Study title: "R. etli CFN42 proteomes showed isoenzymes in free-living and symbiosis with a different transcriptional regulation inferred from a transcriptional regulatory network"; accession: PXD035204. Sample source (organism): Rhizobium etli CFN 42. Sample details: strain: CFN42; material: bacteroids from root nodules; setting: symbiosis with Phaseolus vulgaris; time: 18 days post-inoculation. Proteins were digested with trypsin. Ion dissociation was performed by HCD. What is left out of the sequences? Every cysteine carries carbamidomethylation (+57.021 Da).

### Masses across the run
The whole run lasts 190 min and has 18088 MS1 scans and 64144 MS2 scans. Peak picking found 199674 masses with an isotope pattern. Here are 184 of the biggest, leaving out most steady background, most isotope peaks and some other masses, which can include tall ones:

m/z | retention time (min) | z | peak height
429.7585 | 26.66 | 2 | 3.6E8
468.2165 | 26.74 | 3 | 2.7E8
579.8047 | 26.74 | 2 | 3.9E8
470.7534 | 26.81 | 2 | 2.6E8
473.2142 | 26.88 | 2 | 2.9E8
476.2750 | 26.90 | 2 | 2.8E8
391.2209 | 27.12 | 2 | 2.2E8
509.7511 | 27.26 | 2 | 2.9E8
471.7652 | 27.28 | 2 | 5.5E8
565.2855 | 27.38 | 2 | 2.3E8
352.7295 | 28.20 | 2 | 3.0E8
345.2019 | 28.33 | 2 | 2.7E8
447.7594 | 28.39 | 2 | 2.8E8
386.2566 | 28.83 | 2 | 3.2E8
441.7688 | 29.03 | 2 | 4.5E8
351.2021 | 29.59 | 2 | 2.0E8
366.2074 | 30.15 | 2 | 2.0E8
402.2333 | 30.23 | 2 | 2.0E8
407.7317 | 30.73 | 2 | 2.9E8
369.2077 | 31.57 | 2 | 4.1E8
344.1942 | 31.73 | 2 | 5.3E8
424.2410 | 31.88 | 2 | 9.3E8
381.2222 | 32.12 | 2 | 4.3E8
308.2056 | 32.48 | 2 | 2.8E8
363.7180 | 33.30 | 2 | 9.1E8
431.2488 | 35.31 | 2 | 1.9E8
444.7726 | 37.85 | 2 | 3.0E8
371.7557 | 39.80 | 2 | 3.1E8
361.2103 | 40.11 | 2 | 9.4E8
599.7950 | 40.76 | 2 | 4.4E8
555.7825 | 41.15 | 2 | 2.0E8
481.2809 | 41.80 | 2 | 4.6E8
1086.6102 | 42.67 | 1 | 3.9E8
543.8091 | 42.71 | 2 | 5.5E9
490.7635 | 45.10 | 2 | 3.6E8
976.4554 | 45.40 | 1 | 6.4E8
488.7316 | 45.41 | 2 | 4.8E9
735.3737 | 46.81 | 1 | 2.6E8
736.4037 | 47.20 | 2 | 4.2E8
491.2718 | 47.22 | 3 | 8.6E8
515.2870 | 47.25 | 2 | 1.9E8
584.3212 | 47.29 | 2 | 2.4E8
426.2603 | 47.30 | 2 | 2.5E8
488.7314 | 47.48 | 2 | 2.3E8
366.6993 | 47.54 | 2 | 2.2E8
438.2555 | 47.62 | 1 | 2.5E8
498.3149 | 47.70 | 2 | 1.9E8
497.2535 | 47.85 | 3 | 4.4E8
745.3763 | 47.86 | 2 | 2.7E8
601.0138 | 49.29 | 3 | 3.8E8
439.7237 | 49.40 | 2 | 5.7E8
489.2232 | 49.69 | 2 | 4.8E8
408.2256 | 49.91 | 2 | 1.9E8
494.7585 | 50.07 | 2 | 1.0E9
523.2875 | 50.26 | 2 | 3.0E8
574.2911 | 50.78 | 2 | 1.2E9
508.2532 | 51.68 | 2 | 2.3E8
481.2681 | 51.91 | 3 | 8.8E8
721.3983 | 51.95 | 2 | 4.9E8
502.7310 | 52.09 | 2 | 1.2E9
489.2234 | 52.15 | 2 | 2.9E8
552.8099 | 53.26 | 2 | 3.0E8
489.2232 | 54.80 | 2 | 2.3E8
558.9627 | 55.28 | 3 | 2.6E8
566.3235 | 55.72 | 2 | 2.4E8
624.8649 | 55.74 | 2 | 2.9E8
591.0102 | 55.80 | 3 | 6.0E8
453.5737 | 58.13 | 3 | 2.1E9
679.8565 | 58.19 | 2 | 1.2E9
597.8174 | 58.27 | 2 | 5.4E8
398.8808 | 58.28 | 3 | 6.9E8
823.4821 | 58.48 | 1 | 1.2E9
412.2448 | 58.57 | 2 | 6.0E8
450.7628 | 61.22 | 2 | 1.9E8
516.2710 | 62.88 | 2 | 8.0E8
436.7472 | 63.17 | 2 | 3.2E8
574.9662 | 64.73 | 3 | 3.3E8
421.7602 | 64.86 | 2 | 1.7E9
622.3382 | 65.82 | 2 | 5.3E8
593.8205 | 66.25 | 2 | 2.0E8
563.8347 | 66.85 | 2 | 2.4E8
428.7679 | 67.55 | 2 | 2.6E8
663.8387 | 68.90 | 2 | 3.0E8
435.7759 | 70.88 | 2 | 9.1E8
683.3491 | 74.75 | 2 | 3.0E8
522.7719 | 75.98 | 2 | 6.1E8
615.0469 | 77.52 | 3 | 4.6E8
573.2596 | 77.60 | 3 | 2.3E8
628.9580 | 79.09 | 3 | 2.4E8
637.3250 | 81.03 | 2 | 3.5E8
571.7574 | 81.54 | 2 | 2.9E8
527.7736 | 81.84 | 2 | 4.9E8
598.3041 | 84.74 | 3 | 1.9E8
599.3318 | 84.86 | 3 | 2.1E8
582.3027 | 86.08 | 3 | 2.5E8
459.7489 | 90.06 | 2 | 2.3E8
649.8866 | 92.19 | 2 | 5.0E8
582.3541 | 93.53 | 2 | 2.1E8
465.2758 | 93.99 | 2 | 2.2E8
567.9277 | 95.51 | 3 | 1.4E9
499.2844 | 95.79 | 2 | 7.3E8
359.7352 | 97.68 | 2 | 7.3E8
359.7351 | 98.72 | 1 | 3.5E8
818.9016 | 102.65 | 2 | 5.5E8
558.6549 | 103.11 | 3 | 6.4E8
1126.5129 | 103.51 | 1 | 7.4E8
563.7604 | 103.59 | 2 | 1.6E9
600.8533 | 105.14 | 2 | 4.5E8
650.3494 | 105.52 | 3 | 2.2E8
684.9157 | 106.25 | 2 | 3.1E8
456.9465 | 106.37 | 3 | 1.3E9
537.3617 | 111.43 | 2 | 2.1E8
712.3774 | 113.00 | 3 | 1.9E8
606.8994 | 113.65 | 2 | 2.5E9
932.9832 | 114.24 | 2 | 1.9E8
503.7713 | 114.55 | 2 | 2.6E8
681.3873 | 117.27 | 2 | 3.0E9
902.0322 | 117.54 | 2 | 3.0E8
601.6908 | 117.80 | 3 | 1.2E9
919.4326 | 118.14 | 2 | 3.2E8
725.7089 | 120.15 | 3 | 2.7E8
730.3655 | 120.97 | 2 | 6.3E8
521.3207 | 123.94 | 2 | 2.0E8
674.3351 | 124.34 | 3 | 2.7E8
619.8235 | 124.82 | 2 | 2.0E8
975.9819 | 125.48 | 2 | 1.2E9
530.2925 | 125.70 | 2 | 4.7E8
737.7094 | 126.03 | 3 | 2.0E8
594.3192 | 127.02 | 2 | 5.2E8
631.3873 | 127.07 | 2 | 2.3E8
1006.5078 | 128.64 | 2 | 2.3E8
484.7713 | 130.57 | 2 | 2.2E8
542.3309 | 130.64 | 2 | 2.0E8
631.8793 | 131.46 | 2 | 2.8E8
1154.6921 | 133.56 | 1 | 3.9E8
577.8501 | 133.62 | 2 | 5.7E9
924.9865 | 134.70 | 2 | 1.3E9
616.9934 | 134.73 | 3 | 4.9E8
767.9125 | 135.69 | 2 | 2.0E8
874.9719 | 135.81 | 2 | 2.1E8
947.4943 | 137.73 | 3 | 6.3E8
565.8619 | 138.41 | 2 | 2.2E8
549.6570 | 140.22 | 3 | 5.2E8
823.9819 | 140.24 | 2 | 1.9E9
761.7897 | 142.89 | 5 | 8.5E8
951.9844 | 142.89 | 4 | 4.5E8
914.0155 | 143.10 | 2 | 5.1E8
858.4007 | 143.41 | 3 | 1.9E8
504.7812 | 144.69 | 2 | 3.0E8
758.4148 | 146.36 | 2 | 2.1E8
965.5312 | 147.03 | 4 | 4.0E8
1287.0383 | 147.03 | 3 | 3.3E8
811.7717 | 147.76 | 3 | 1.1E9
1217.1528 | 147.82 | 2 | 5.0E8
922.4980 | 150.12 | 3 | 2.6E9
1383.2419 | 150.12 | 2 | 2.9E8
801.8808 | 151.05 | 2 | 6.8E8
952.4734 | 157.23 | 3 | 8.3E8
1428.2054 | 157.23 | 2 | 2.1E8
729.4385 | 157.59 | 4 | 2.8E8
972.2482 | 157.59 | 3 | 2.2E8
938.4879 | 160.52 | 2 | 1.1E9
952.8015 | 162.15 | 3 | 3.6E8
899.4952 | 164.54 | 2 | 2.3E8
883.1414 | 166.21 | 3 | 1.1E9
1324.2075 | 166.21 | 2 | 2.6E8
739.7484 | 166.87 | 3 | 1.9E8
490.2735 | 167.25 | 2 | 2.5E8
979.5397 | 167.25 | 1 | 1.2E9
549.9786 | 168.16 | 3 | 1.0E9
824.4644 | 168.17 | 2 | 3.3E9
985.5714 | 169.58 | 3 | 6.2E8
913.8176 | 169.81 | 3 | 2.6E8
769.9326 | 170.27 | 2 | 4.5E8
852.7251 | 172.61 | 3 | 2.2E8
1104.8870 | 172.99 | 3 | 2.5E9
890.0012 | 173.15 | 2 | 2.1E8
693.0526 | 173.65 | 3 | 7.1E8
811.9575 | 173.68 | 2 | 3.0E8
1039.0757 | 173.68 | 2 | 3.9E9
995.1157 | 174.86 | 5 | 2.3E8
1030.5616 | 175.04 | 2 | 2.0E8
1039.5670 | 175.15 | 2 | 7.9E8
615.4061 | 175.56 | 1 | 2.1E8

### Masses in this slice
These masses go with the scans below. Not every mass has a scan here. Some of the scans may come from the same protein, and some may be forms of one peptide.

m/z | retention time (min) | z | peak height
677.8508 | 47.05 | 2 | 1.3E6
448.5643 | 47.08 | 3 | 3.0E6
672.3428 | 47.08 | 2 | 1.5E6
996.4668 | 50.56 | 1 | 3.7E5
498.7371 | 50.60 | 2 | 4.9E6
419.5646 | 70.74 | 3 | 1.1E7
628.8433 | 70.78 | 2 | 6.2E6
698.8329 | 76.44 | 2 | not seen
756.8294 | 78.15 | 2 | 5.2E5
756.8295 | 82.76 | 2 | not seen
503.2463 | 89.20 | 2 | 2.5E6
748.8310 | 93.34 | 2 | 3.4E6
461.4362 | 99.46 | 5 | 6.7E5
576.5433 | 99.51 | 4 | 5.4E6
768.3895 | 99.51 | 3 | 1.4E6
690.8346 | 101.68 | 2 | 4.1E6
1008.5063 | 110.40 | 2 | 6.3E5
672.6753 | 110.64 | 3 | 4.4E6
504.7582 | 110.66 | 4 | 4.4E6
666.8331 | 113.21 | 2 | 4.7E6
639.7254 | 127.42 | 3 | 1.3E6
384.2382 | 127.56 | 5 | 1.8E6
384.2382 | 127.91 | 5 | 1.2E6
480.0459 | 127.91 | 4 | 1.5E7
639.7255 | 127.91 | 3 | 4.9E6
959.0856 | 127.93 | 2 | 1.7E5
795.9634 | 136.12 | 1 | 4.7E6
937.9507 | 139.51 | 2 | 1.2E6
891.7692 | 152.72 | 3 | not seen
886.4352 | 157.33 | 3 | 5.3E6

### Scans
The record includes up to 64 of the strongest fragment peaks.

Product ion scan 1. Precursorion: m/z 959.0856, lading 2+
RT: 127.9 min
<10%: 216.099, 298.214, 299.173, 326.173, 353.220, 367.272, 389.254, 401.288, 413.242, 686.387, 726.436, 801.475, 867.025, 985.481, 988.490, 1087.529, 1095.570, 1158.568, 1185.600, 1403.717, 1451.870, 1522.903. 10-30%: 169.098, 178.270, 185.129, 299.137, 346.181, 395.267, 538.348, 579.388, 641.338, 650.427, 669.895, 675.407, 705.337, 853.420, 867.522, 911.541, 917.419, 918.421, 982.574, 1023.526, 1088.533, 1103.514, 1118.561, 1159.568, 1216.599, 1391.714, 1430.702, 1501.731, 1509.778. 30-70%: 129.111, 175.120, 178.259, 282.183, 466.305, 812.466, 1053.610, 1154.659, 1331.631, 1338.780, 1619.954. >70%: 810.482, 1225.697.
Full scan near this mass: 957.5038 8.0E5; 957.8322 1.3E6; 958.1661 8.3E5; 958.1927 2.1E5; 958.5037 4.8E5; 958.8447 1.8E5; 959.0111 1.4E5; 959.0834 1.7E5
Hits:
* IAIPALLATAAVHHHLIR, probability 99%
Source protein: Glutamate synthase [NADPH] large chain (gltB, Q2K4B4)
Peak assignments:
175.12,y1 +R
401.29,y3 +LI
538.35,y4 +H
675.41,y5 +H
812.47,y6 +H
911.54,y7 +V
982.57,y8 +A
1053.61,y9 +A
1154.66,y10 +T
1225.70,y11 +A
1338.78,y12 +L
669.90,y12²⁺
1451.87,y13 +L
726.44,y13²⁺
1522.90,y14 +A
1619.95,y15 +P
810.48,y15²⁺
867.03,y16²⁺ +I
185.13,b2 +IA
298.21,b3 +I
395.27,b4 +P
466.31,b5 +A
579.39,b6 +L
801.48,y15-H2O²⁺
367.27,a4
169.10,internal-PA
282.18,internal-AIP
353.22,internal-AIPA
867.52,y16²⁺ isotope

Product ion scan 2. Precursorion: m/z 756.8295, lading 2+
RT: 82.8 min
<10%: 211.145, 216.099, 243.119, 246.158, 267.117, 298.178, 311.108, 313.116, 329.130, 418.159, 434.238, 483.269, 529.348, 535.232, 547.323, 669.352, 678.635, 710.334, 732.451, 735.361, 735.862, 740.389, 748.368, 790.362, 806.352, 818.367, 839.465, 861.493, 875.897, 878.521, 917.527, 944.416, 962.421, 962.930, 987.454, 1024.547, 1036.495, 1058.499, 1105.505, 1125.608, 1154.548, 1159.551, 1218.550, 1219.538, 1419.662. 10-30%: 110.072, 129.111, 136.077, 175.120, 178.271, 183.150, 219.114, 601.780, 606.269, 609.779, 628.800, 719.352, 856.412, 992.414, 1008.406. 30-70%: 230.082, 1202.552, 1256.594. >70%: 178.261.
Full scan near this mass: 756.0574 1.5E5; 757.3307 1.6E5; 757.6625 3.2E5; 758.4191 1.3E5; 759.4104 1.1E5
Hits:
* YM(+15.99)PLSDGSMNPER, probability 90%
Source protein: Glutamate synthase [NADPH] large chain (gltB, Q2K4B4)
Peak assignments:
175.12,y1 +R
790.36,y7
992.41,y9 +SD
1105.51,y10 +L
1202.55,y11 +P
601.78,y11²⁺
311.11,b2 +YM(+15.99)
298.18,internal-PLS
136.08,Imm-Y

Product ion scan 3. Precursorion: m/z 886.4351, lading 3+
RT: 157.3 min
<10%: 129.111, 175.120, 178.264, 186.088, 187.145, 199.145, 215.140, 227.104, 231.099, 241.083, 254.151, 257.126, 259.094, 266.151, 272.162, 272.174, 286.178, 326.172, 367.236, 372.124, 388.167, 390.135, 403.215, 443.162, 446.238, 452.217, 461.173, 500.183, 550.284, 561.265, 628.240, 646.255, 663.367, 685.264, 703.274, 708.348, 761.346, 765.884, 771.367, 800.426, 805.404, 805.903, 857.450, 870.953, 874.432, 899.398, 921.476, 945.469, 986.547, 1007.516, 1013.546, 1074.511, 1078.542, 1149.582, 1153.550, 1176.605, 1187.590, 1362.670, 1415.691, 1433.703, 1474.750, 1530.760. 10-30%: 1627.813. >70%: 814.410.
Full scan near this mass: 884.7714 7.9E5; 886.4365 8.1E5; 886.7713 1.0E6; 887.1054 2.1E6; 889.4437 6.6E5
Hits:
* EEMAGQGITLPPAGEYGVGHIFMPR, probability 99%
Source protein: Glutamate synthase [NADPH] large chain (gltB, Q2K4B4)
Peak assignments:
175.12,y1 +R
272.17,y2 +P
403.22,y3 +M
550.28,y4 +F
663.37,y5 +I
800.43,y6 +H
857.45,y7 +G
1013.55,y9 +GV
1176.61,y10 +Y
1362.67,y12 +GE
1433.70,y13 +A
1530.76,y14 +P
765.88,y14²⁺
1627.81,y15 +P
814.41,y15²⁺
870.95,y16²⁺ +L
921.48,y17²⁺ +T
259.09,b2 +EE
390.14,b3 +M
461.17,b4 +A
646.26,b6 +GQ
703.27,b7 +G
1415.69,y13-H2O
708.35,y13-H2O²⁺
805.40,y15-H2O²⁺
805.90,y15-NH3²⁺
241.08,b2-H2O
372.12,b3-H2O
443.16,b4-H2O
500.18,b5-H2O
628.24,b6-H2O
685.26,b7-H2O
899.40,b9-H2O
231.10,a2
186.09,internal-GQ
187.15,internal-IT-CO
215.14,internal-IT
254.15,internal-GIT-H2O
257.13,internal-AGQ
266.15,internal-PPA
272.16,internal-GIT
388.17,internal-MAGQ
452.22,internal-PPAGE

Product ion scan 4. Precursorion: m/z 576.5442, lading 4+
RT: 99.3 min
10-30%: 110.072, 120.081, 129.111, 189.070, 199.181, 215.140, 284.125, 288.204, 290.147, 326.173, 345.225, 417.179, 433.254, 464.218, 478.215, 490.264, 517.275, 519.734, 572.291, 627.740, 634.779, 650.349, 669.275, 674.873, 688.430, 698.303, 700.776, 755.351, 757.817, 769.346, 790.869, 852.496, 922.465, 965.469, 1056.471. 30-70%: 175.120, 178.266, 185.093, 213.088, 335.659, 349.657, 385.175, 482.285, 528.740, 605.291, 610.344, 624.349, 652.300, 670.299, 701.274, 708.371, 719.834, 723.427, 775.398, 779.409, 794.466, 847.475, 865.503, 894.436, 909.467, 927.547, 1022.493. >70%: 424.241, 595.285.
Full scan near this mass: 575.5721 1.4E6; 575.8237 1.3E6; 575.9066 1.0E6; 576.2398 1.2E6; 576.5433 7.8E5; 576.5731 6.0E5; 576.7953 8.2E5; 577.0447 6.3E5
Hits:
* MRGESHAWTPDAVAALQHAVR, probability 99%
Source protein: Glutamate synthase [NADPH] large chain (gltB, Q2K4B4)
Peak assignments:
175.12,y1 +R
345.23,y3 +AV
482.29,y4 +H
610.34,y5 +Q
723.43,y6 +L
794.47,y7 +A
865.50,y8 +A
433.25,y8²⁺
624.35,y12²⁺
674.87,y13²⁺ +T
698.30,b6
349.66,b6²⁺
769.35,b7 +A
385.18,b7²⁺
478.22,b8²⁺ +W
1056.47,b9 +T
528.74,b9²⁺
634.78,b11²⁺ +PD
670.30,b12²⁺ +A
719.83,b13²⁺ +V
755.35,b14²⁺ +A
790.87,b15²⁺ +A
519.73,b9-H2O²⁺
572.29,prec-NH3⁴⁺
185.09,internal-PD-CO
213.09,internal-PD
284.13,internal-PDA
110.07,Imm-H
Likely co-fragmented peptide: MGADALGEFSR/2 at m/z 577.27, with b2 189.07, y5 595.29, y6 708.37, y7 779.41, y8 894.44, y9 965.47, y10 1022.49

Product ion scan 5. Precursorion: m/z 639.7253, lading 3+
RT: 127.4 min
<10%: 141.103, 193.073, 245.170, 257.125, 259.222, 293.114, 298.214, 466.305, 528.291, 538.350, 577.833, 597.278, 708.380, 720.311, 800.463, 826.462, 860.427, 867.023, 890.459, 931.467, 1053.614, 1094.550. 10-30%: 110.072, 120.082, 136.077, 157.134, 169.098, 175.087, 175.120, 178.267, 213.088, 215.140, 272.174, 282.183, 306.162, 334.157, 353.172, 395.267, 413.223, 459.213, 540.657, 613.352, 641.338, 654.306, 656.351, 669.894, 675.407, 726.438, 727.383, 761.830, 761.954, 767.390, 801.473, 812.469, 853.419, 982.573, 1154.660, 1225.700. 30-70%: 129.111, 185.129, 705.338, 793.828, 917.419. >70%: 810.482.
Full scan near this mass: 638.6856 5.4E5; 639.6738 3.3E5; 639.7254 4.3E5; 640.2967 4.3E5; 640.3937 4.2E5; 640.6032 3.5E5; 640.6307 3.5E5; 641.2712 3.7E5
The same neutral mass as scan 1, in a different charge state. Shared peaks include that scan's y8, y9, y10, y11, y12²⁺, y13²⁺, y15²⁺ and y16²⁺.
Hits:
* IAIPALLATAAVHHHLIR, probability 99%
Source protein: Glutamate synthase [NADPH] large chain (gltB, Q2K4B4)
Peak assignments:
175.12,y1 +R
538.35,y4 +HLI
675.41,y5 +H
812.47,y6 +H
982.57,y8 +AV
1053.61,y9 +A
1154.66,y10 +T
577.83,y10²⁺
1225.70,y11 +A
613.35,y11²⁺
669.89,y12²⁺ +L
726.44,y13²⁺ +L
761.95,y14²⁺ +A
810.48,y15²⁺ +P
540.66,y15³⁺
867.02,y16²⁺ +I
185.13,b2 +IA
298.21,b3 +I
395.27,b4 +P
466.31,b5 +A
801.47,y15-H2O²⁺
157.13,a2
282.18,internal-AIP
110.07,Imm-H

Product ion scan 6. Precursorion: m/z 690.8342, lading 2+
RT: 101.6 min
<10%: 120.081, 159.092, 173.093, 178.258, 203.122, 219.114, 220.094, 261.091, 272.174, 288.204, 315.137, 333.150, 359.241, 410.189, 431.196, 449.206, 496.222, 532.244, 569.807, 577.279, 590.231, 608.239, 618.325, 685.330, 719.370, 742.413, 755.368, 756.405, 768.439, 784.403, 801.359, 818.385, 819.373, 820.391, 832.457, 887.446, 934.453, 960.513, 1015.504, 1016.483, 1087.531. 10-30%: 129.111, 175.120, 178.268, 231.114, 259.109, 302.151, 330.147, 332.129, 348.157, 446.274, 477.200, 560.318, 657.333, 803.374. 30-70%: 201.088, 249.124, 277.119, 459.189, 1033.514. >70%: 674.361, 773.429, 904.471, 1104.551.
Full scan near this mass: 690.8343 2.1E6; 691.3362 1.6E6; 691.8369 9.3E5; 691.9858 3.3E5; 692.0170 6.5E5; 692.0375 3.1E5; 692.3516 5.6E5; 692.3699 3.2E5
Hits:
* EFAEMVNNSALR, probability 99%
Source protein: Glutamate synthase [NADPH] large chain (gltB, Q2K4B4)
Peak assignments:
175.12,y1 +R
288.20,y2 +L
359.24,y3 +A
446.27,y4 +S
560.32,y5 +N
674.36,y6 +N
773.43,y7 +V
904.47,y8 +M
1033.51,y9 +E
1104.55,y10 +A
277.12,b2 +EF
348.16,b3 +A
477.20,b4 +E
608.24,b5 +M
657.33,y6-NH3
756.41,y7-NH3
887.45,y8-NH3
1015.50,y9-H2O
1016.48,y9-NH3
1087.53,y10-NH3
259.11,b2-H2O
330.15,b3-H2O
459.19,b4-H2O
590.23,b5-H2O
249.12,a2
449.21,a4
173.09,internal-AE-CO
201.09,internal-AE
219.11,internal-FA
261.09,internal-EM
332.13,internal-AEM
431.20,internal-AEMV
120.08,Imm-F

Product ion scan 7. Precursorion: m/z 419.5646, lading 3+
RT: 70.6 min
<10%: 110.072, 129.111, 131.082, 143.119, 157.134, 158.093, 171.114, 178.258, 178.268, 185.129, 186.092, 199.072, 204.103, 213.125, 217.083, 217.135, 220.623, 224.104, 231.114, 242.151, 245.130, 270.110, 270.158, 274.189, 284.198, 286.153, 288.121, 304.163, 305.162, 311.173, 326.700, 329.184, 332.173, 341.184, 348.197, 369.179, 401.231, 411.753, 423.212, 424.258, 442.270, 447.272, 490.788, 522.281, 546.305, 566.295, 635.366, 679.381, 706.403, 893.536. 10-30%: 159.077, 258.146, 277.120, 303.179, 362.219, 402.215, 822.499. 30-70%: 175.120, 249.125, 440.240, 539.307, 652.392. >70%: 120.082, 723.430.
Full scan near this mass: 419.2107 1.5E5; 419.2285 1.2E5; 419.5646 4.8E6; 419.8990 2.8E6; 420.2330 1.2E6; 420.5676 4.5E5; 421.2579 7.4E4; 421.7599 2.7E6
Hits:
* FESAVALVHQR, probability 99%
Source protein: Glutamate synthase [NADPH] large chain (gltB, Q2K4B4)
Peak assignments:
175.12,y1 +R
303.18,y2 +Q
440.24,y3 +H
220.62,y3²⁺
539.31,y4 +V
270.16,y4²⁺
652.39,y5 +L
326.70,y5²⁺
723.43,y6 +A
362.22,y6²⁺
822.50,y7 +V
411.75,y7²⁺
893.54,y8 +A
447.27,y8²⁺
490.79,y9²⁺ +S
277.12,b2 +FE
158.09,y1-NH3
286.15,y2-NH3
423.21,y3-NH3
522.28,y4-NH3
635.37,y5-NH3
706.40,y6-NH3
546.31,y10-H2O²⁺
249.13,a2
131.08,internal-SA-CO
143.12,internal-AV-CO
157.13,internal-AL-CO
159.08,internal-SA
171.11,internal-AV
185.13,internal-AL
199.07,internal-ES-H2O
217.08,internal-ES
242.15,internal-AVA
258.15,internal-SAV
270.11,internal-ESA-H2O
284.20,internal-VAL
288.12,internal-ESA
329.18,internal-SAVA
110.07,Imm-H
120.08,Imm-F

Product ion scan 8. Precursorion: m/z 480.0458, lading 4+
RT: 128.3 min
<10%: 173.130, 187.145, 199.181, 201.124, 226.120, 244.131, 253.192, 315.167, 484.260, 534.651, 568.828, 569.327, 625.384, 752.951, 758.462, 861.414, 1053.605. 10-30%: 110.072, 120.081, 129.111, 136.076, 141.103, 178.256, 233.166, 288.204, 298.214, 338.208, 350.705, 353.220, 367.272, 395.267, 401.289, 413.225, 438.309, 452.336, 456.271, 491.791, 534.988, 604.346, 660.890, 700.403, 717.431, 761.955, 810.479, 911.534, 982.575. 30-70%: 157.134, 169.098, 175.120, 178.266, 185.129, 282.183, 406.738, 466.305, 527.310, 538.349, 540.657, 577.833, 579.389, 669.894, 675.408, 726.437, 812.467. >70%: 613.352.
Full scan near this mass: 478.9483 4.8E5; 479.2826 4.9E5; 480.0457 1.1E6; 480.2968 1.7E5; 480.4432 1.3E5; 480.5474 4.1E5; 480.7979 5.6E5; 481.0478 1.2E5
The same neutral mass as scan 5, at another charge. The peaks in common include that scan's y9, y10²⁺, y11²⁺, y12²⁺, y13²⁺, y14²⁺, y15²⁺ and y15³⁺.
Hits:
* IAIPALLATAAVHHHLIR, probability 99%
Source protein: Glutamate synthase [NADPH] large chain (gltB, Q2K4B4)
Peak assignments:
175.12,y1 +R
288.20,y2 +I
401.29,y3 +L
538.35,y4 +H
675.41,y5 +H
338.21,y5²⁺
812.47,y6 +H
406.74,y6²⁺
911.53,y7 +V
456.27,y7²⁺
982.58,y8 +A
491.79,y8²⁺
1053.61,y9 +A
527.31,y9²⁺
577.83,y10²⁺ +T
613.35,y11²⁺ +A
669.89,y12²⁺ +L
726.44,y13²⁺ +L
761.96,y14²⁺ +A
810.48,y15²⁺ +P
540.66,y15³⁺
185.13,b2 +IA
298.21,b3 +I
395.27,b4 +P
466.31,b5 +A
579.39,b6 +L
568.83,y10-H2O²⁺
604.35,y11-H2O²⁺
660.89,y12-H2O²⁺
717.43,y13-H2O²⁺
752.95,y14-H2O²⁺
157.13,a2
367.27,a4
438.31,a5
141.10,internal-PA-CO
169.10,internal-PA
226.12,internal-ATA-H2O
244.13,internal-ATA
282.18,internal-AIP
315.17,internal-ATAA
353.22,internal-AIPA
110.07,Imm-H
569.33,y10-H2O²⁺ isotope

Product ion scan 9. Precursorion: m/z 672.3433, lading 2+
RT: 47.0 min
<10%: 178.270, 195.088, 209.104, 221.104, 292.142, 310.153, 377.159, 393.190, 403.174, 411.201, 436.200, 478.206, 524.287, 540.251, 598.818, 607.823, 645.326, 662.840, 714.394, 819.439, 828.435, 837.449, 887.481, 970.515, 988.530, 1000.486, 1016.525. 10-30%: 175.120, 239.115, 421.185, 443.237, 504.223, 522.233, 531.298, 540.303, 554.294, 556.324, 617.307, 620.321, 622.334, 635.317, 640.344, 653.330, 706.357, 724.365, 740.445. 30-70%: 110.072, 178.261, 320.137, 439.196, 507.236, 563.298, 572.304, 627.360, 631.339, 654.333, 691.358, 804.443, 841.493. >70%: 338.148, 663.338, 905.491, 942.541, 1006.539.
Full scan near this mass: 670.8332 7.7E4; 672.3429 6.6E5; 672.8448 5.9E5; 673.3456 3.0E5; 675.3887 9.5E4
Hits:
* EAHTTLAIAM(+15.99)NR, probability 99%
Source protein: Glutamate synthase [NADPH] large chain (gltB, Q2K4B4)
Peak assignments:
175.12,y1 +R
436.20,y3 +M(+15.99)N
507.24,y4 +A
620.32,y5 +I
691.36,y6 +A
804.44,y7 +L
905.49,y8 +T
1006.54,y9 +T
572.30,y10²⁺ +H
607.82,y11²⁺ +A
338.15,b3 +EAH
439.20,b4 +T
653.33,b6 +TL
724.37,b7 +A
837.45,b8 +I
443.24,y4-CH4SO
556.32,y5-CH4SO
627.36,y6-CH4SO
740.45,y7-CH4SO
841.49,y8-CH4SO
887.48,y8-H2O
942.54,y9-CH4SO
988.53,y9-H2O
540.30,y10-CH4SO²⁺
563.30,y10-H2O²⁺
598.82,y11-H2O²⁺
320.14,b3-H2O
421.19,b4-H2O
522.23,b5-H2O
635.32,b6-H2O
706.36,b7-H2O
819.44,b8-H2O
310.15,a3
411.20,a4
640.34,prec-CH4SO²⁺
663.34,prec-H2O²⁺
209.10,internal-AH
221.10,internal-HT-H2O
239.12,internal-HT
110.07,Imm-H

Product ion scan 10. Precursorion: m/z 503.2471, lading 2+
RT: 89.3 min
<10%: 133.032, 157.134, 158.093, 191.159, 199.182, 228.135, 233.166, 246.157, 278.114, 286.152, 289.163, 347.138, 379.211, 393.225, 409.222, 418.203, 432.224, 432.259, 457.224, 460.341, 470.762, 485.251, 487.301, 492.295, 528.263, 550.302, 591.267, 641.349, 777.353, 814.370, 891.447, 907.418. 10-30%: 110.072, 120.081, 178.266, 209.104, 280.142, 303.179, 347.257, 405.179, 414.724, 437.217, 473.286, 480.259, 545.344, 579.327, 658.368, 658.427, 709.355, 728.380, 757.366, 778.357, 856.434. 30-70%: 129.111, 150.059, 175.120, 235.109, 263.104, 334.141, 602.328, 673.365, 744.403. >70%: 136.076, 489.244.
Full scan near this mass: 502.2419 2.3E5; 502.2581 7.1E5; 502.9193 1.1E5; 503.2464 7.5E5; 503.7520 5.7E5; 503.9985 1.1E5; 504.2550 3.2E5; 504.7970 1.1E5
Hits:
* GGYSLAHAVM, probability 99%
Source protein: Glutamate synthase [NADPH] large chain (gltB, Q2K4B4)
Peak assignments:
150.06,y1 +M
457.22,y4 +HAV
528.26,y5 +A
641.35,y6 +L
728.38,y7 +S
891.45,y8 +Y
278.11,b3 +GGY
757.37,b8
856.43,b9 +V
437.22,y8-H2O²⁺
347.14,b4-H2O
280.14,internal-AHA
379.21,internal-AHAV
393.23,internal-LAHA
409.22,internal-SLAH
110.07,Imm-H
136.08,Imm-Y

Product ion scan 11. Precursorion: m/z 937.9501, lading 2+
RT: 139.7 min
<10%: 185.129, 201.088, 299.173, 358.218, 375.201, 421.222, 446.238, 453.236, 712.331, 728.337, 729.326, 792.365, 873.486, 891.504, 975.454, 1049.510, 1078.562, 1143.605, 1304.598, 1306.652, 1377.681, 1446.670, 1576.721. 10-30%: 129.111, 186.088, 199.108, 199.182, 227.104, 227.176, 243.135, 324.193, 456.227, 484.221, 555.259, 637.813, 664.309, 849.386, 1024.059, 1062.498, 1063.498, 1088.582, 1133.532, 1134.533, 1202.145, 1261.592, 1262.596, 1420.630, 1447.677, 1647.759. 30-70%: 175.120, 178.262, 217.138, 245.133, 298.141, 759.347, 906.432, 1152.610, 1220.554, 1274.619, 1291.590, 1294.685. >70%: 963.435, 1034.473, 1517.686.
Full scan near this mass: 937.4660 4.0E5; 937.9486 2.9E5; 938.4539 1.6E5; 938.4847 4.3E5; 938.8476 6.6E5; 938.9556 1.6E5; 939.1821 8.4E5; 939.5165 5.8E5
Hits:
* MLIPEAWAGNQSMAAER, probability 99%
Source protein: Glutamate synthase [NADPH] large chain (gltB, Q2K4B4)
Peak assignments:
175.12,y1 +R
375.20,y3 +AE
446.24,y4 +A
664.31,y6 +SM
792.37,y7 +Q
963.44,y9 +GN
1034.47,y10 +A
1220.55,y11 +W
1291.59,y12 +A
1420.63,y13 +E
1517.69,y14 +P
759.35,y14²⁺
245.13,b2 +ML
358.22,b3 +I
217.14,a2
199.11,internal-PE-CO
199.18,internal-LI-CO
201.09,internal-EA
227.10,internal-PE
227.18,internal-LI
298.14,internal-PEA
484.22,internal-PEAW
555.26,internal-PEAWA

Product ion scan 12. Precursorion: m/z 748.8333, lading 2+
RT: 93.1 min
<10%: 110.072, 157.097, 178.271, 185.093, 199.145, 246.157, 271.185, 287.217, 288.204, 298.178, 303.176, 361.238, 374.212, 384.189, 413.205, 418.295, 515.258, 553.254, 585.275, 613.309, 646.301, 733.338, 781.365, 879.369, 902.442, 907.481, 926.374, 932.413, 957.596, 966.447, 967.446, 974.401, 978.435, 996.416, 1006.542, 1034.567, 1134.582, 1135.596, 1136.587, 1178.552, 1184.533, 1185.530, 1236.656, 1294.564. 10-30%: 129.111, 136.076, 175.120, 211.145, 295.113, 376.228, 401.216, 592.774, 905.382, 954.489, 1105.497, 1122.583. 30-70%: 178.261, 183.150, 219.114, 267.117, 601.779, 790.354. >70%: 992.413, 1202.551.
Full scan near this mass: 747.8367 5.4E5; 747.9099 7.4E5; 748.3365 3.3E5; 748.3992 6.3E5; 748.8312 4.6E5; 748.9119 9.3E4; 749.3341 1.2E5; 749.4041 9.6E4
Relative to scan 2, this peptide measures about 15.99 Da lighter. The peaks in common include scan 2's y1, y7, y9, y10, y11 and y11²⁺. Shifted by that mass: scan 2's b2 to 295.11.
Hits:
* YMPLSDGSMNPER, probability 99%
Source protein: Glutamate synthase [NADPH] large chain (gltB, Q2K4B4)
Peak assignments:
175.12,y1 +R
401.22,y3 +PE
515.26,y4 +N
646.30,y5 +M
733.34,y6 +S
790.35,y7 +G
905.38,y8 +D
992.41,y9 +S
1105.50,y10 +L
553.25,y10²⁺
1202.55,y11 +P
601.78,y11²⁺
295.11,b2 +YM
384.19,y3-NH3
974.40,y9-H2O
1184.53,y11-H2O
1185.53,y11-NH3
592.77,y11-H2O²⁺
267.12,a2
183.15,internal-PL-CO
211.15,internal-PL
298.18,internal-PLS
413.21,internal-PLSD
136.08,Imm-Y

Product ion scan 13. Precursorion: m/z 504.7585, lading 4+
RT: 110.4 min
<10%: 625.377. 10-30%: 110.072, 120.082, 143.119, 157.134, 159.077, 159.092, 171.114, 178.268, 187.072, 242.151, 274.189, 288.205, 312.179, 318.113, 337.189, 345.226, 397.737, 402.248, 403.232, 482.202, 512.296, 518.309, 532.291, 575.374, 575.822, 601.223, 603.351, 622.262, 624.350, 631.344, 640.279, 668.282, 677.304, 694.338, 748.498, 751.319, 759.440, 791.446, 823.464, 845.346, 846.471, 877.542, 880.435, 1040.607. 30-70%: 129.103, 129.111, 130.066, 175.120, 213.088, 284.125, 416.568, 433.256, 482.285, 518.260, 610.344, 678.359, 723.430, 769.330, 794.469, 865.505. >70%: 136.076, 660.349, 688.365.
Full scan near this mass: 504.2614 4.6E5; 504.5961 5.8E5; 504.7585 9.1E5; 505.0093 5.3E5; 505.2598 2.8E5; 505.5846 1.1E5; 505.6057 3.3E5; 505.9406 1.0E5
Compared with scan 4, this peptide measures about 287.14 Da lighter. Recurring here: that scan's y3, y4, y5, y6, y7, y8, y8²⁺ and y12²⁺. Moved by the same mass: scan 4's b7 to 482.20 (b5 here), b9 to 769.33 (b7 here).
Hits:
* GESHAWTPDAVAALQHAVR, probability 99%
Source protein: Glutamate synthase [NADPH] large chain (gltB, Q2K4B4)
Peak assignments:
175.12,y1 +R
274.19,y2 +V
345.23,y3 +A
482.29,y4 +H
610.34,y5 +Q
723.43,y6 +L
794.47,y7 +A
397.74,y7²⁺
865.51,y8 +A
433.26,y8²⁺
518.31,y10²⁺ +AV
575.82,y11²⁺ +D
624.35,y12²⁺ +P
416.57,y12³⁺
187.07,b2 +GE
482.20,b5 +SHA
668.28,b6 +W
769.33,b7 +T
751.32,b7-H2O
159.08,a2
242.15,internal-AVA
284.13,internal-PDA
110.07,Imm-H
159.09,Imm-W

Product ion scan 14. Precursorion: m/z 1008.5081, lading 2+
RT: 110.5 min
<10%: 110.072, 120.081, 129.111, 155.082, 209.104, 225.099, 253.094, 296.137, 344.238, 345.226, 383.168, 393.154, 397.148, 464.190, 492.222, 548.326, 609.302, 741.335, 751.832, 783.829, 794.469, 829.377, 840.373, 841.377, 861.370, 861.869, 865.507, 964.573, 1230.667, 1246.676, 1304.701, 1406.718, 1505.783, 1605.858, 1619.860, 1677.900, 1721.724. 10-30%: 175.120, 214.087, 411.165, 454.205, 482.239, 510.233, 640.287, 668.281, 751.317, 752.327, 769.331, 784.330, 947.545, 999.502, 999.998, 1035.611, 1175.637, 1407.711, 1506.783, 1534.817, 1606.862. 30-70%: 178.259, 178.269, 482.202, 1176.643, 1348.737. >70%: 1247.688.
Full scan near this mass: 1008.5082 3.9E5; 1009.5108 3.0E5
Same neutral mass as scan 13, in a different charge state and at about the same time. The peaks in common include that scan's b5, b6, b7, y1, y3, y7 and y8.
Hits:
* GESHAWTPDAVAALQHAVR, probability 99%
Source protein: Glutamate synthase [NADPH] large chain (gltB, Q2K4B4)
Peak assignments:
175.12,y1 +R
345.23,y3 +AV
794.47,y7
865.51,y8 +A
964.57,y9 +V
1035.61,y10 +A
1247.69,y12 +PD
1348.74,y13 +T
1534.82,y14 +W
1605.86,y15 +A
411.17,b4
482.20,b5 +A
668.28,b6 +W
769.33,b7 +T
947.55,y9-NH3
1230.67,y12-NH3
393.15,b4-H2O
464.19,b5-H2O
751.32,b7-H2O
383.17,a4
454.21,a5
640.29,a6
741.34,a7
999.50,prec-H2O²⁺
1000.00,prec-NH3²⁺
209.10,internal-HA
225.10,internal-SH
296.14,internal-SHA
110.07,Imm-H
1606.86,y15 isotope

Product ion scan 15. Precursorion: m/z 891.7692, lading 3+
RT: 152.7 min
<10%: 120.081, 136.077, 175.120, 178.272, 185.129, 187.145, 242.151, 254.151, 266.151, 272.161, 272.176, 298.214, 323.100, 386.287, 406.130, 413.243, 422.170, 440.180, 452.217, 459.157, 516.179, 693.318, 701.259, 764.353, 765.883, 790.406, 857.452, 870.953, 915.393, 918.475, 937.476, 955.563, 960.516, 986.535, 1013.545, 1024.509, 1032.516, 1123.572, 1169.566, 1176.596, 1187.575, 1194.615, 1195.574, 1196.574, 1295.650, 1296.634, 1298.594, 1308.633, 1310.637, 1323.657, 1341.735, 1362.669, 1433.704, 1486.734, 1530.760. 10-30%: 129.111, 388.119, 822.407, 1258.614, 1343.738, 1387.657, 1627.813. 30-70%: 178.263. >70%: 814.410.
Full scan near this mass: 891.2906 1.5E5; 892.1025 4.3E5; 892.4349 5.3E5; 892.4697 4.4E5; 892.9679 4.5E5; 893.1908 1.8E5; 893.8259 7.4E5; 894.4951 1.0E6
Compared with scan 3, the neutral mass is about 16.00 Da heavier. Recurring here: that scan's y10, y12, y13, y14, y14²⁺, y15, y15²⁺ and y16²⁺. Shifted by that mass: scan 3's b3 to 406.13.
Hits:
* EEM(+15.99)AGQGITLPPAGEYGVGHIFMPR, probability 90%
Source protein: Glutamate synthase [NADPH] large chain (gltB, Q2K4B4)
Peak assignments:
175.12,y1 +R
272.18,y2 +P
857.45,y7
1013.55,y9 +GV
1176.60,y10 +Y
1362.67,y12 +GE
1433.70,y13 +A
1530.76,y14 +P
765.88,y14²⁺
1627.81,y15 +P
814.41,y15²⁺
870.95,y16²⁺ +L
406.13,b3 +EEM(+15.99)
388.12,b3-H2O
459.16,b4-H2O
516.18,b5-H2O
701.26,b7-H2O
915.39,b9-H2O
254.15,internal-GIT-H2O
266.15,internal-PPA
272.16,internal-GIT
452.22,internal-PPAGE
120.08,Imm-F
136.08,Imm-Y

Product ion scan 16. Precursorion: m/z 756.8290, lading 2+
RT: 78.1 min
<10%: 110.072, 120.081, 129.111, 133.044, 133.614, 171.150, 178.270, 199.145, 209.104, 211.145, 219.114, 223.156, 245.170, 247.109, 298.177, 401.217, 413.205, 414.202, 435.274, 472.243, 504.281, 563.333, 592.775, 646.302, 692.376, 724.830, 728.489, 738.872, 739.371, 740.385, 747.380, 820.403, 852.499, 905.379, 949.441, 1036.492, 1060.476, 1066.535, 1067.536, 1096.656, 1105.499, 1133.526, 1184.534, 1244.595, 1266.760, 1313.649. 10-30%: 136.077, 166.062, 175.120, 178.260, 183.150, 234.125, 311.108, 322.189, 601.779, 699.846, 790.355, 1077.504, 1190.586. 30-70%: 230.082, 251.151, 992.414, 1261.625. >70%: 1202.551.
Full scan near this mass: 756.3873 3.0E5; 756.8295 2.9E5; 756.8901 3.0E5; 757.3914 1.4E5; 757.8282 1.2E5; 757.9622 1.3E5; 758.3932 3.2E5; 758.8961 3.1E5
Same precursor as scan 2, but 5 min earlier. Shared peaks include that scan's b2, y1, y7, y9, y10, y11 and y11²⁺.
Hits:
* YM(+15.99)PLSDGSMNPER, probability 99%
Source protein: Glutamate synthase [NADPH] large chain (gltB, Q2K4B4)
Peak assignments:
175.12,y1 +R
401.22,y3 +PE
646.30,y5 +MN
790.36,y7 +GS
905.38,y8 +D
992.41,y9 +S
1105.50,y10 +L
1202.55,y11 +P
601.78,y11²⁺
311.11,b2 +YM(+15.99)
1184.53,y11-H2O
592.78,y11-H2O²⁺
247.11,b2-CH4SO
724.83,prec-CH4SO²⁺
298.18,internal-PLS
413.21,internal-PLSD
136.08,Imm-Y

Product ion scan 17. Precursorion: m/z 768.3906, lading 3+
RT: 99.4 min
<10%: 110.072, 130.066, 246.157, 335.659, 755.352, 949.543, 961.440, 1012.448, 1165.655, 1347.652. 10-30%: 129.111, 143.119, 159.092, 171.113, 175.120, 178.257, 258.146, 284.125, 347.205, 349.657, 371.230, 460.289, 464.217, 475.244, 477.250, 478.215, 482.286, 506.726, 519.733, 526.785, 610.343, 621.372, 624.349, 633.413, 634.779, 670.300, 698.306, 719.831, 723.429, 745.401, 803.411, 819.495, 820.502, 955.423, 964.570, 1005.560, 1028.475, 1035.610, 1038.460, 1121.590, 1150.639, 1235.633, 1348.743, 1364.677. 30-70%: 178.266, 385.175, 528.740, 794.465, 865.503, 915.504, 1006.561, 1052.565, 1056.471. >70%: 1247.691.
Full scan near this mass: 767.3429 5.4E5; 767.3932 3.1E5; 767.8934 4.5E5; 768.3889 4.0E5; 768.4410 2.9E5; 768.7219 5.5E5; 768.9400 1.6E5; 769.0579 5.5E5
Same neutral mass as scan 4, at another charge and at about the same time. Shared peaks include that scan's b14²⁺, y1, y4, y5, y6, y7, y8 and y12²⁺.
Hits:
* MRGESHAWTPDAVAALQHAVR, probability 99%
Source protein: Glutamate synthase [NADPH] large chain (gltB, Q2K4B4)
Peak assignments:
175.12,y1 +R
482.29,y4 +HAV
610.34,y5 +Q
723.43,y6 +L
794.47,y7 +A
865.50,y8 +A
964.57,y9 +V
1035.61,y10 +A
1150.64,y11 +D
1247.69,y12 +P
624.35,y12²⁺
1348.74,y13 +T
698.31,b6
349.66,b6²⁺
385.18,b7²⁺ +A
955.42,b8 +W
478.22,b8²⁺
1056.47,b9 +T
528.74,b9²⁺
634.78,b11²⁺ +PD
670.30,b12²⁺ +A
719.83,b13²⁺ +V
755.35,b14²⁺ +A
1038.46,b9-H2O
519.73,b9-H2O²⁺
1028.48,a9
143.12,internal-AV-CO
171.11,internal-AV
284.13,internal-PDA
110.07,Imm-H
159.09,Imm-W
Likely co-fragmented peptide: SGLLLHGISAAAAQAR/2 at m/z 768.44, with y2 246.16, b3 258.15, b4 371.23, b6 621.37, y8 745.40, y10 915.50, y11 1052.57, y12 1165.66

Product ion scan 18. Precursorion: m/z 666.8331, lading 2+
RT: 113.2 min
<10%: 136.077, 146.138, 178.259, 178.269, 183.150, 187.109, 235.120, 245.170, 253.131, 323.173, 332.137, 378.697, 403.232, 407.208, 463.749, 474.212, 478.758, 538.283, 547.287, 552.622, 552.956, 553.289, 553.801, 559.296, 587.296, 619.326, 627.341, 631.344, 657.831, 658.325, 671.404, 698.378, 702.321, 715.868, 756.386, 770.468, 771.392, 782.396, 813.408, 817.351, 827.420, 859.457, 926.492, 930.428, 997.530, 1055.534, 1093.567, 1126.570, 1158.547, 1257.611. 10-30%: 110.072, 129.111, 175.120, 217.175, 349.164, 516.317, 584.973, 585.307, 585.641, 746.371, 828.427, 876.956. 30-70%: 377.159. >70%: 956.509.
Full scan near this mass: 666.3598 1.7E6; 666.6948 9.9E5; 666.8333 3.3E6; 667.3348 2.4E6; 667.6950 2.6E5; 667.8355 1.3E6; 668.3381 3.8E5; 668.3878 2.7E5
Hits:
* (-17.03)-QQHPIDDILDR, probability 99%
Source protein: Glutamate synthase [NADPH] large chain (gltB, Q2K4B4)
Peak assignments:
175.12,y1 +R
403.23,y3 +LD
516.32,y4 +I
631.34,y5 +D
746.37,y6 +D
859.46,y7 +I
956.51,y8 +P
478.76,y8²⁺
1093.57,y9 +H
547.29,y9²⁺
377.16,b3 +(-17.03)-QQH
474.21,b4 +P
587.30,b5 +I
702.32,b6 +D
817.35,b7 +D
930.43,b8 +I
1158.55,b10 +LD
538.28,y9-H2O²⁺
349.16,a3
657.83,prec-H2O²⁺
658.33,prec-NH3²⁺
235.12,internal-HP
110.07,Imm-H

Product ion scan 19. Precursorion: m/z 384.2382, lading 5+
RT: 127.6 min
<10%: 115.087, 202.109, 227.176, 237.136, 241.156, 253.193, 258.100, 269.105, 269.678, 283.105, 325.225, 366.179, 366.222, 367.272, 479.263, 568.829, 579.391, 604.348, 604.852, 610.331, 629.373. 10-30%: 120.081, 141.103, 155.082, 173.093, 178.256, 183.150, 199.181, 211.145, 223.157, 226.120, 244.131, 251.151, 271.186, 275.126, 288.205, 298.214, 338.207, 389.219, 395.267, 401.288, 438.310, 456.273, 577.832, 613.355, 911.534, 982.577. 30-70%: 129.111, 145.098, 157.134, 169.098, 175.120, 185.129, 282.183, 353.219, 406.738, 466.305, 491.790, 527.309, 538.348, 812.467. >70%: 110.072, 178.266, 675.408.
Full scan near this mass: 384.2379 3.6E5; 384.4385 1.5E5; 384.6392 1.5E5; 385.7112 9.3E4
Same neutral mass as scan 8, in a different charge state. Shared peaks include that scan's y6²⁺, y7, y7²⁺, y8, y8²⁺, y9²⁺, y10²⁺ and y11²⁺.
Hits:
* IAIPALLATAAVHHHLIR, probability 99%
Source protein: Glutamate synthase [NADPH] large chain (gltB, Q2K4B4)
Peak assignments:
175.12,y1 +R
288.21,y2 +I
401.29,y3 +L
538.35,y4 +H
269.68,y4²⁺
675.41,y5 +H
338.21,y5²⁺
812.47,y6 +H
406.74,y6²⁺
911.53,y7 +V
456.27,y7²⁺
982.58,y8 +A
491.79,y8²⁺
527.31,y9²⁺ +A
577.83,y10²⁺ +T
613.36,y11²⁺ +A
185.13,b2 +IA
298.21,b3 +I
395.27,b4 +P
466.31,b5 +A
579.39,b6 +L
568.83,y10-H2O²⁺
604.35,y11-H2O²⁺
157.13,a2
367.27,a4
438.31,a5
141.10,internal-PA-CO
145.10,internal-AT-CO
155.08,internal-AT-H2O
169.10,internal-PA
173.09,internal-AT
183.15,internal-IP-CO
199.18,internal-LL-CO
211.15,internal-IP
223.16,internal-HL-CO
226.12,internal-ATA-H2O
227.18,internal-LL
237.14,internal-VH
244.13,internal-ATA
251.15,internal-HL
275.13,internal-HH
282.18,internal-AIP
353.22,internal-AIPA
110.07,Imm-H
604.85,y11-H2O²⁺ isotope

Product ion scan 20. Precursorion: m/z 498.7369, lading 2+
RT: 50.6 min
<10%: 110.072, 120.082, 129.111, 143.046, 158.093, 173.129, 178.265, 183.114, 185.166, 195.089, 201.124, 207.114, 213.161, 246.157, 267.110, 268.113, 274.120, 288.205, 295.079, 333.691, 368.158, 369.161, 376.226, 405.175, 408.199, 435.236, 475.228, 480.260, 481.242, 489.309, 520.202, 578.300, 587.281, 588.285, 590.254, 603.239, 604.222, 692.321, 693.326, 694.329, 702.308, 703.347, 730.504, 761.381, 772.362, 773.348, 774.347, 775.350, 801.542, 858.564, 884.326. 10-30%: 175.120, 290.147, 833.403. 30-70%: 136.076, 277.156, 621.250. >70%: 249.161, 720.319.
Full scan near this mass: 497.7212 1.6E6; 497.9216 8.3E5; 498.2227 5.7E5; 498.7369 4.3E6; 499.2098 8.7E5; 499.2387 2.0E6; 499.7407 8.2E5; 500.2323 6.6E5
Hits:
* YLVTDDDR, probability 99%
Source protein: Glutamate synthase [NADPH] large chain (gltB, Q2K4B4)
Peak assignments:
175.12,y1 +R
290.15,y2 +D
405.18,y3 +D
520.20,y4 +D
621.25,y5 +T
720.32,y6 +V
833.40,y7 +L
277.16,b2 +YL
376.23,b3 +V
158.09,y1-NH3
603.24,y5-H2O
604.22,y5-NH3
702.31,y6-H2O
408.20,y7-H2O²⁺
249.16,a2
173.13,internal-VT-CO
183.11,internal-VT-H2O
185.17,internal-LV-CO
201.12,internal-VT
213.16,internal-LV
136.08,Imm-Y

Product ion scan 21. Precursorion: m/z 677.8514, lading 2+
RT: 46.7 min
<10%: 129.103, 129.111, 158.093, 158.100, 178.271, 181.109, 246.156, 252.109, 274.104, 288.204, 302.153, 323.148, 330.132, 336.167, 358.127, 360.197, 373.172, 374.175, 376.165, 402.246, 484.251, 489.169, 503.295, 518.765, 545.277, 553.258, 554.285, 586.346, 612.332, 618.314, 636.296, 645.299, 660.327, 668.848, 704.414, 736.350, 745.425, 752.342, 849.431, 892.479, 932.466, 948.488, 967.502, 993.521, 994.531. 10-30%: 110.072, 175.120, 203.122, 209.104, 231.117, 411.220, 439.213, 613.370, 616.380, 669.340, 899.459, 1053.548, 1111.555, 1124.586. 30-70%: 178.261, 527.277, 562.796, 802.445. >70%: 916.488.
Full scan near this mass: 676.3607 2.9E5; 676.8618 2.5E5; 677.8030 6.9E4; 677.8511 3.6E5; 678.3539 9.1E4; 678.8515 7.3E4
Hits:
* MVAHNGEINTLR, probability 99%
Source protein: Glutamate synthase [NADPH] large chain (gltB, Q2K4B4)
Peak assignments:
175.12,y1 +R
288.20,y2 +L
503.30,y4 +NT
616.38,y5 +I
745.43,y6 +E
802.45,y7 +G
916.49,y8 +N
1053.55,y9 +H
527.28,y9²⁺
1124.59,y10 +A
562.80,y10²⁺
612.33,y11²⁺ +V
231.12,b2 +MV
302.15,b3 +A
439.21,b4 +H
553.26,b5 +N
158.09,y1-NH3
899.46,y8-NH3
518.77,y9-NH3²⁺
554.29,y10-NH3²⁺
203.12,a2
411.22,a4
668.85,prec-H2O²⁺
669.34,prec-NH3²⁺
181.11,internal-AH-CO
209.10,internal-AH
252.11,internal-HN
323.15,internal-AHN
110.07,Imm-H

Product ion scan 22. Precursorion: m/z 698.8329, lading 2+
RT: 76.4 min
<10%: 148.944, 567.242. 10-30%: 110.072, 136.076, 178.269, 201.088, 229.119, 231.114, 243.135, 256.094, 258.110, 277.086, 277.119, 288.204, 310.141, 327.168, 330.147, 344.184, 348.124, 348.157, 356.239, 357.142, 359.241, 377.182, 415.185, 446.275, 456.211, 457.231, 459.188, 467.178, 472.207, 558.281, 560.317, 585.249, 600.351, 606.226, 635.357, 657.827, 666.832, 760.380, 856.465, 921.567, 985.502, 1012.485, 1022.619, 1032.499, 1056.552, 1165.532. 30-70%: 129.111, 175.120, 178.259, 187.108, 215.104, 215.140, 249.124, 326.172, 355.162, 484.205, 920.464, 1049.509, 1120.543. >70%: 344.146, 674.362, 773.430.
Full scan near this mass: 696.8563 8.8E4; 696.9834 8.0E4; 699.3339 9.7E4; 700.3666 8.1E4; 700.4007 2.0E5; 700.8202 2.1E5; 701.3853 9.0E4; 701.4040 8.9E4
Relative to scan 6, this peptide measures about 16.00 Da heavier. The peaks in common include scan 6's b3, y1, y2, y3, y4, y5, y6 and y7. Shifted by that mass: that scan's y8 to 920.46, y9 to 1049.51, y10 to 1120.54.
Hits:
* EFAEM(+15.99)VNNSALR, probability 99%
Source protein: Glutamate synthase [NADPH] large chain (gltB, Q2K4B4)
Peak assignments:
175.12,y1 +R
288.20,y2 +L
359.24,y3 +A
446.28,y4 +S
560.32,y5 +N
674.36,y6 +N
773.43,y7 +V
920.46,y8 +M(+15.99)
1049.51,y9 +E
1120.54,y10 +A
277.12,b2 +EF
348.16,b3 +A
856.47,y8-CH4SO
1056.55,y10-CH4SO
330.15,b3-H2O
459.19,b4-H2O
606.23,b5-H2O
249.12,a2
666.83,prec-CH4SO²⁺
348.12,internal-AEM(+15.99)

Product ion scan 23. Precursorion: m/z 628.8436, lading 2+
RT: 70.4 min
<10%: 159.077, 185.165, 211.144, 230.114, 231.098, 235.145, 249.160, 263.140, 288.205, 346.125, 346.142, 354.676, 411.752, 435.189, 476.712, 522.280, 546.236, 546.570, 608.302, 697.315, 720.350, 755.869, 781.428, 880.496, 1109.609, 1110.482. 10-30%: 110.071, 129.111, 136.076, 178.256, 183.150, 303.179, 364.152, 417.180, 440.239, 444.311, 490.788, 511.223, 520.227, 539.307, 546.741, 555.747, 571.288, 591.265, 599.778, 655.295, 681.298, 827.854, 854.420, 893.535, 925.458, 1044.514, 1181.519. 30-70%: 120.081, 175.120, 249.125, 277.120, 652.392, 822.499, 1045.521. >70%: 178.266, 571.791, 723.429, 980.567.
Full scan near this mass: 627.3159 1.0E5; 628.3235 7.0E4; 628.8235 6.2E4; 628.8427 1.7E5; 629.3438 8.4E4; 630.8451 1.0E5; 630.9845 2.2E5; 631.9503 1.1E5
The same neutral mass as scan 7, in a different charge state and at about the same time. Shared peaks include scan 7's y3, y4, y5, y6, y7, y7²⁺, y8 and y9²⁺.
Hits:
* FESAVALVHQR, probability 99%
Source protein: Glutamate synthase [NADPH] large chain (gltB, Q2K4B4)
Peak assignments:
175.12,y1 +R
303.18,y2 +Q
440.24,y3 +H
539.31,y4 +V
652.39,y5 +L
723.43,y6 +A
822.50,y7 +V
411.75,y7²⁺
893.54,y8 +A
980.57,y9 +S
490.79,y9²⁺
1109.61,y10 +E
277.12,b2 +FE
364.15,b3 +S
435.19,b4 +A
522.28,y4-NH3
346.14,b3-H2O
417.18,b4-H2O
249.13,a2
159.08,internal-SA
110.07,Imm-H
120.08,Imm-F

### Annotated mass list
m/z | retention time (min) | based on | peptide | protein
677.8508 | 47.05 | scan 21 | MVAHNGEINTLR | gltB
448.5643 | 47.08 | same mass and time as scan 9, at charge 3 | EAHTTLAIAM(+15.99)NR | gltB
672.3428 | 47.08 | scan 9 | EAHTTLAIAM(+15.99)NR | gltB
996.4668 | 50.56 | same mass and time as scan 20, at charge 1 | YLVTDDDR | gltB
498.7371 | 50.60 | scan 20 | YLVTDDDR | gltB
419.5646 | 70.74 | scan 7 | FESAVALVHQR | gltB
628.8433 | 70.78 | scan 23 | FESAVALVHQR | gltB
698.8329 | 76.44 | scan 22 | EFAEM(+15.99)VNNSALR | gltB
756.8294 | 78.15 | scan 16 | YM(+15.99)PLSDGSMNPER | gltB
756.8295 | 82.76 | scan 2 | YM(+15.99)PLSDGSMNPER | gltB
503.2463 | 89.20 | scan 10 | GGYSLAHAVM | gltB
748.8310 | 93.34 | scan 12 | YMPLSDGSMNPER | gltB
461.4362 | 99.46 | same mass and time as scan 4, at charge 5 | MRGESHAWTPDAVAALQHAVR | gltB
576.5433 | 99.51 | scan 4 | MRGESHAWTPDAVAALQHAVR | gltB
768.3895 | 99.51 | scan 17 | MRGESHAWTPDAVAALQHAVR | gltB
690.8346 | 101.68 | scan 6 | EFAEMVNNSALR | gltB
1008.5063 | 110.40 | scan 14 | GESHAWTPDAVAALQHAVR | gltB
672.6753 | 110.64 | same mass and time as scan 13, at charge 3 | GESHAWTPDAVAALQHAVR | gltB
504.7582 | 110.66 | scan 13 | GESHAWTPDAVAALQHAVR | gltB
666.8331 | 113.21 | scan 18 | (-17.03)-QQHPIDDILDR | gltB
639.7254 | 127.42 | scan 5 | IAIPALLATAAVHHHLIR | gltB
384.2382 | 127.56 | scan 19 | IAIPALLATAAVHHHLIR | gltB
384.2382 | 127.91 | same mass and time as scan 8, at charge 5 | IAIPALLATAAVHHHLIR | gltB
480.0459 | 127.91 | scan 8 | IAIPALLATAAVHHHLIR | gltB
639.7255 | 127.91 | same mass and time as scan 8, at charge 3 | IAIPALLATAAVHHHLIR | gltB
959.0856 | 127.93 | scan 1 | IAIPALLATAAVHHHLIR | gltB
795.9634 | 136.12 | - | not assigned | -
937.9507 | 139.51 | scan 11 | MLIPEAWAGNQSMAAER | gltB
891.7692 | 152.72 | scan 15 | EEM(+15.99)AGQGITLPPAGEYGVGHIFMPR | gltB
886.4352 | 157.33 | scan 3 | EEMAGQGITLPPAGEYGVGHIFMPR | gltB

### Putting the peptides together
- Scans 1, 2, 3, 4, 5, 6, 7, 8, 9, 10, 11, 12, 13, 14, 15, 16, 17, 18, 19, 20, 21, 22 and 23: 13 peptides of Glutamate synthase [NADPH] large chain (gltB, Q2K4B4). These scans cover residues 102-126, 251-261, 278-289, 338-364, 406-413, 669-686, 840-860, 869-880, 929-940, 957-969 and 1269-1279 of its 1573 residues.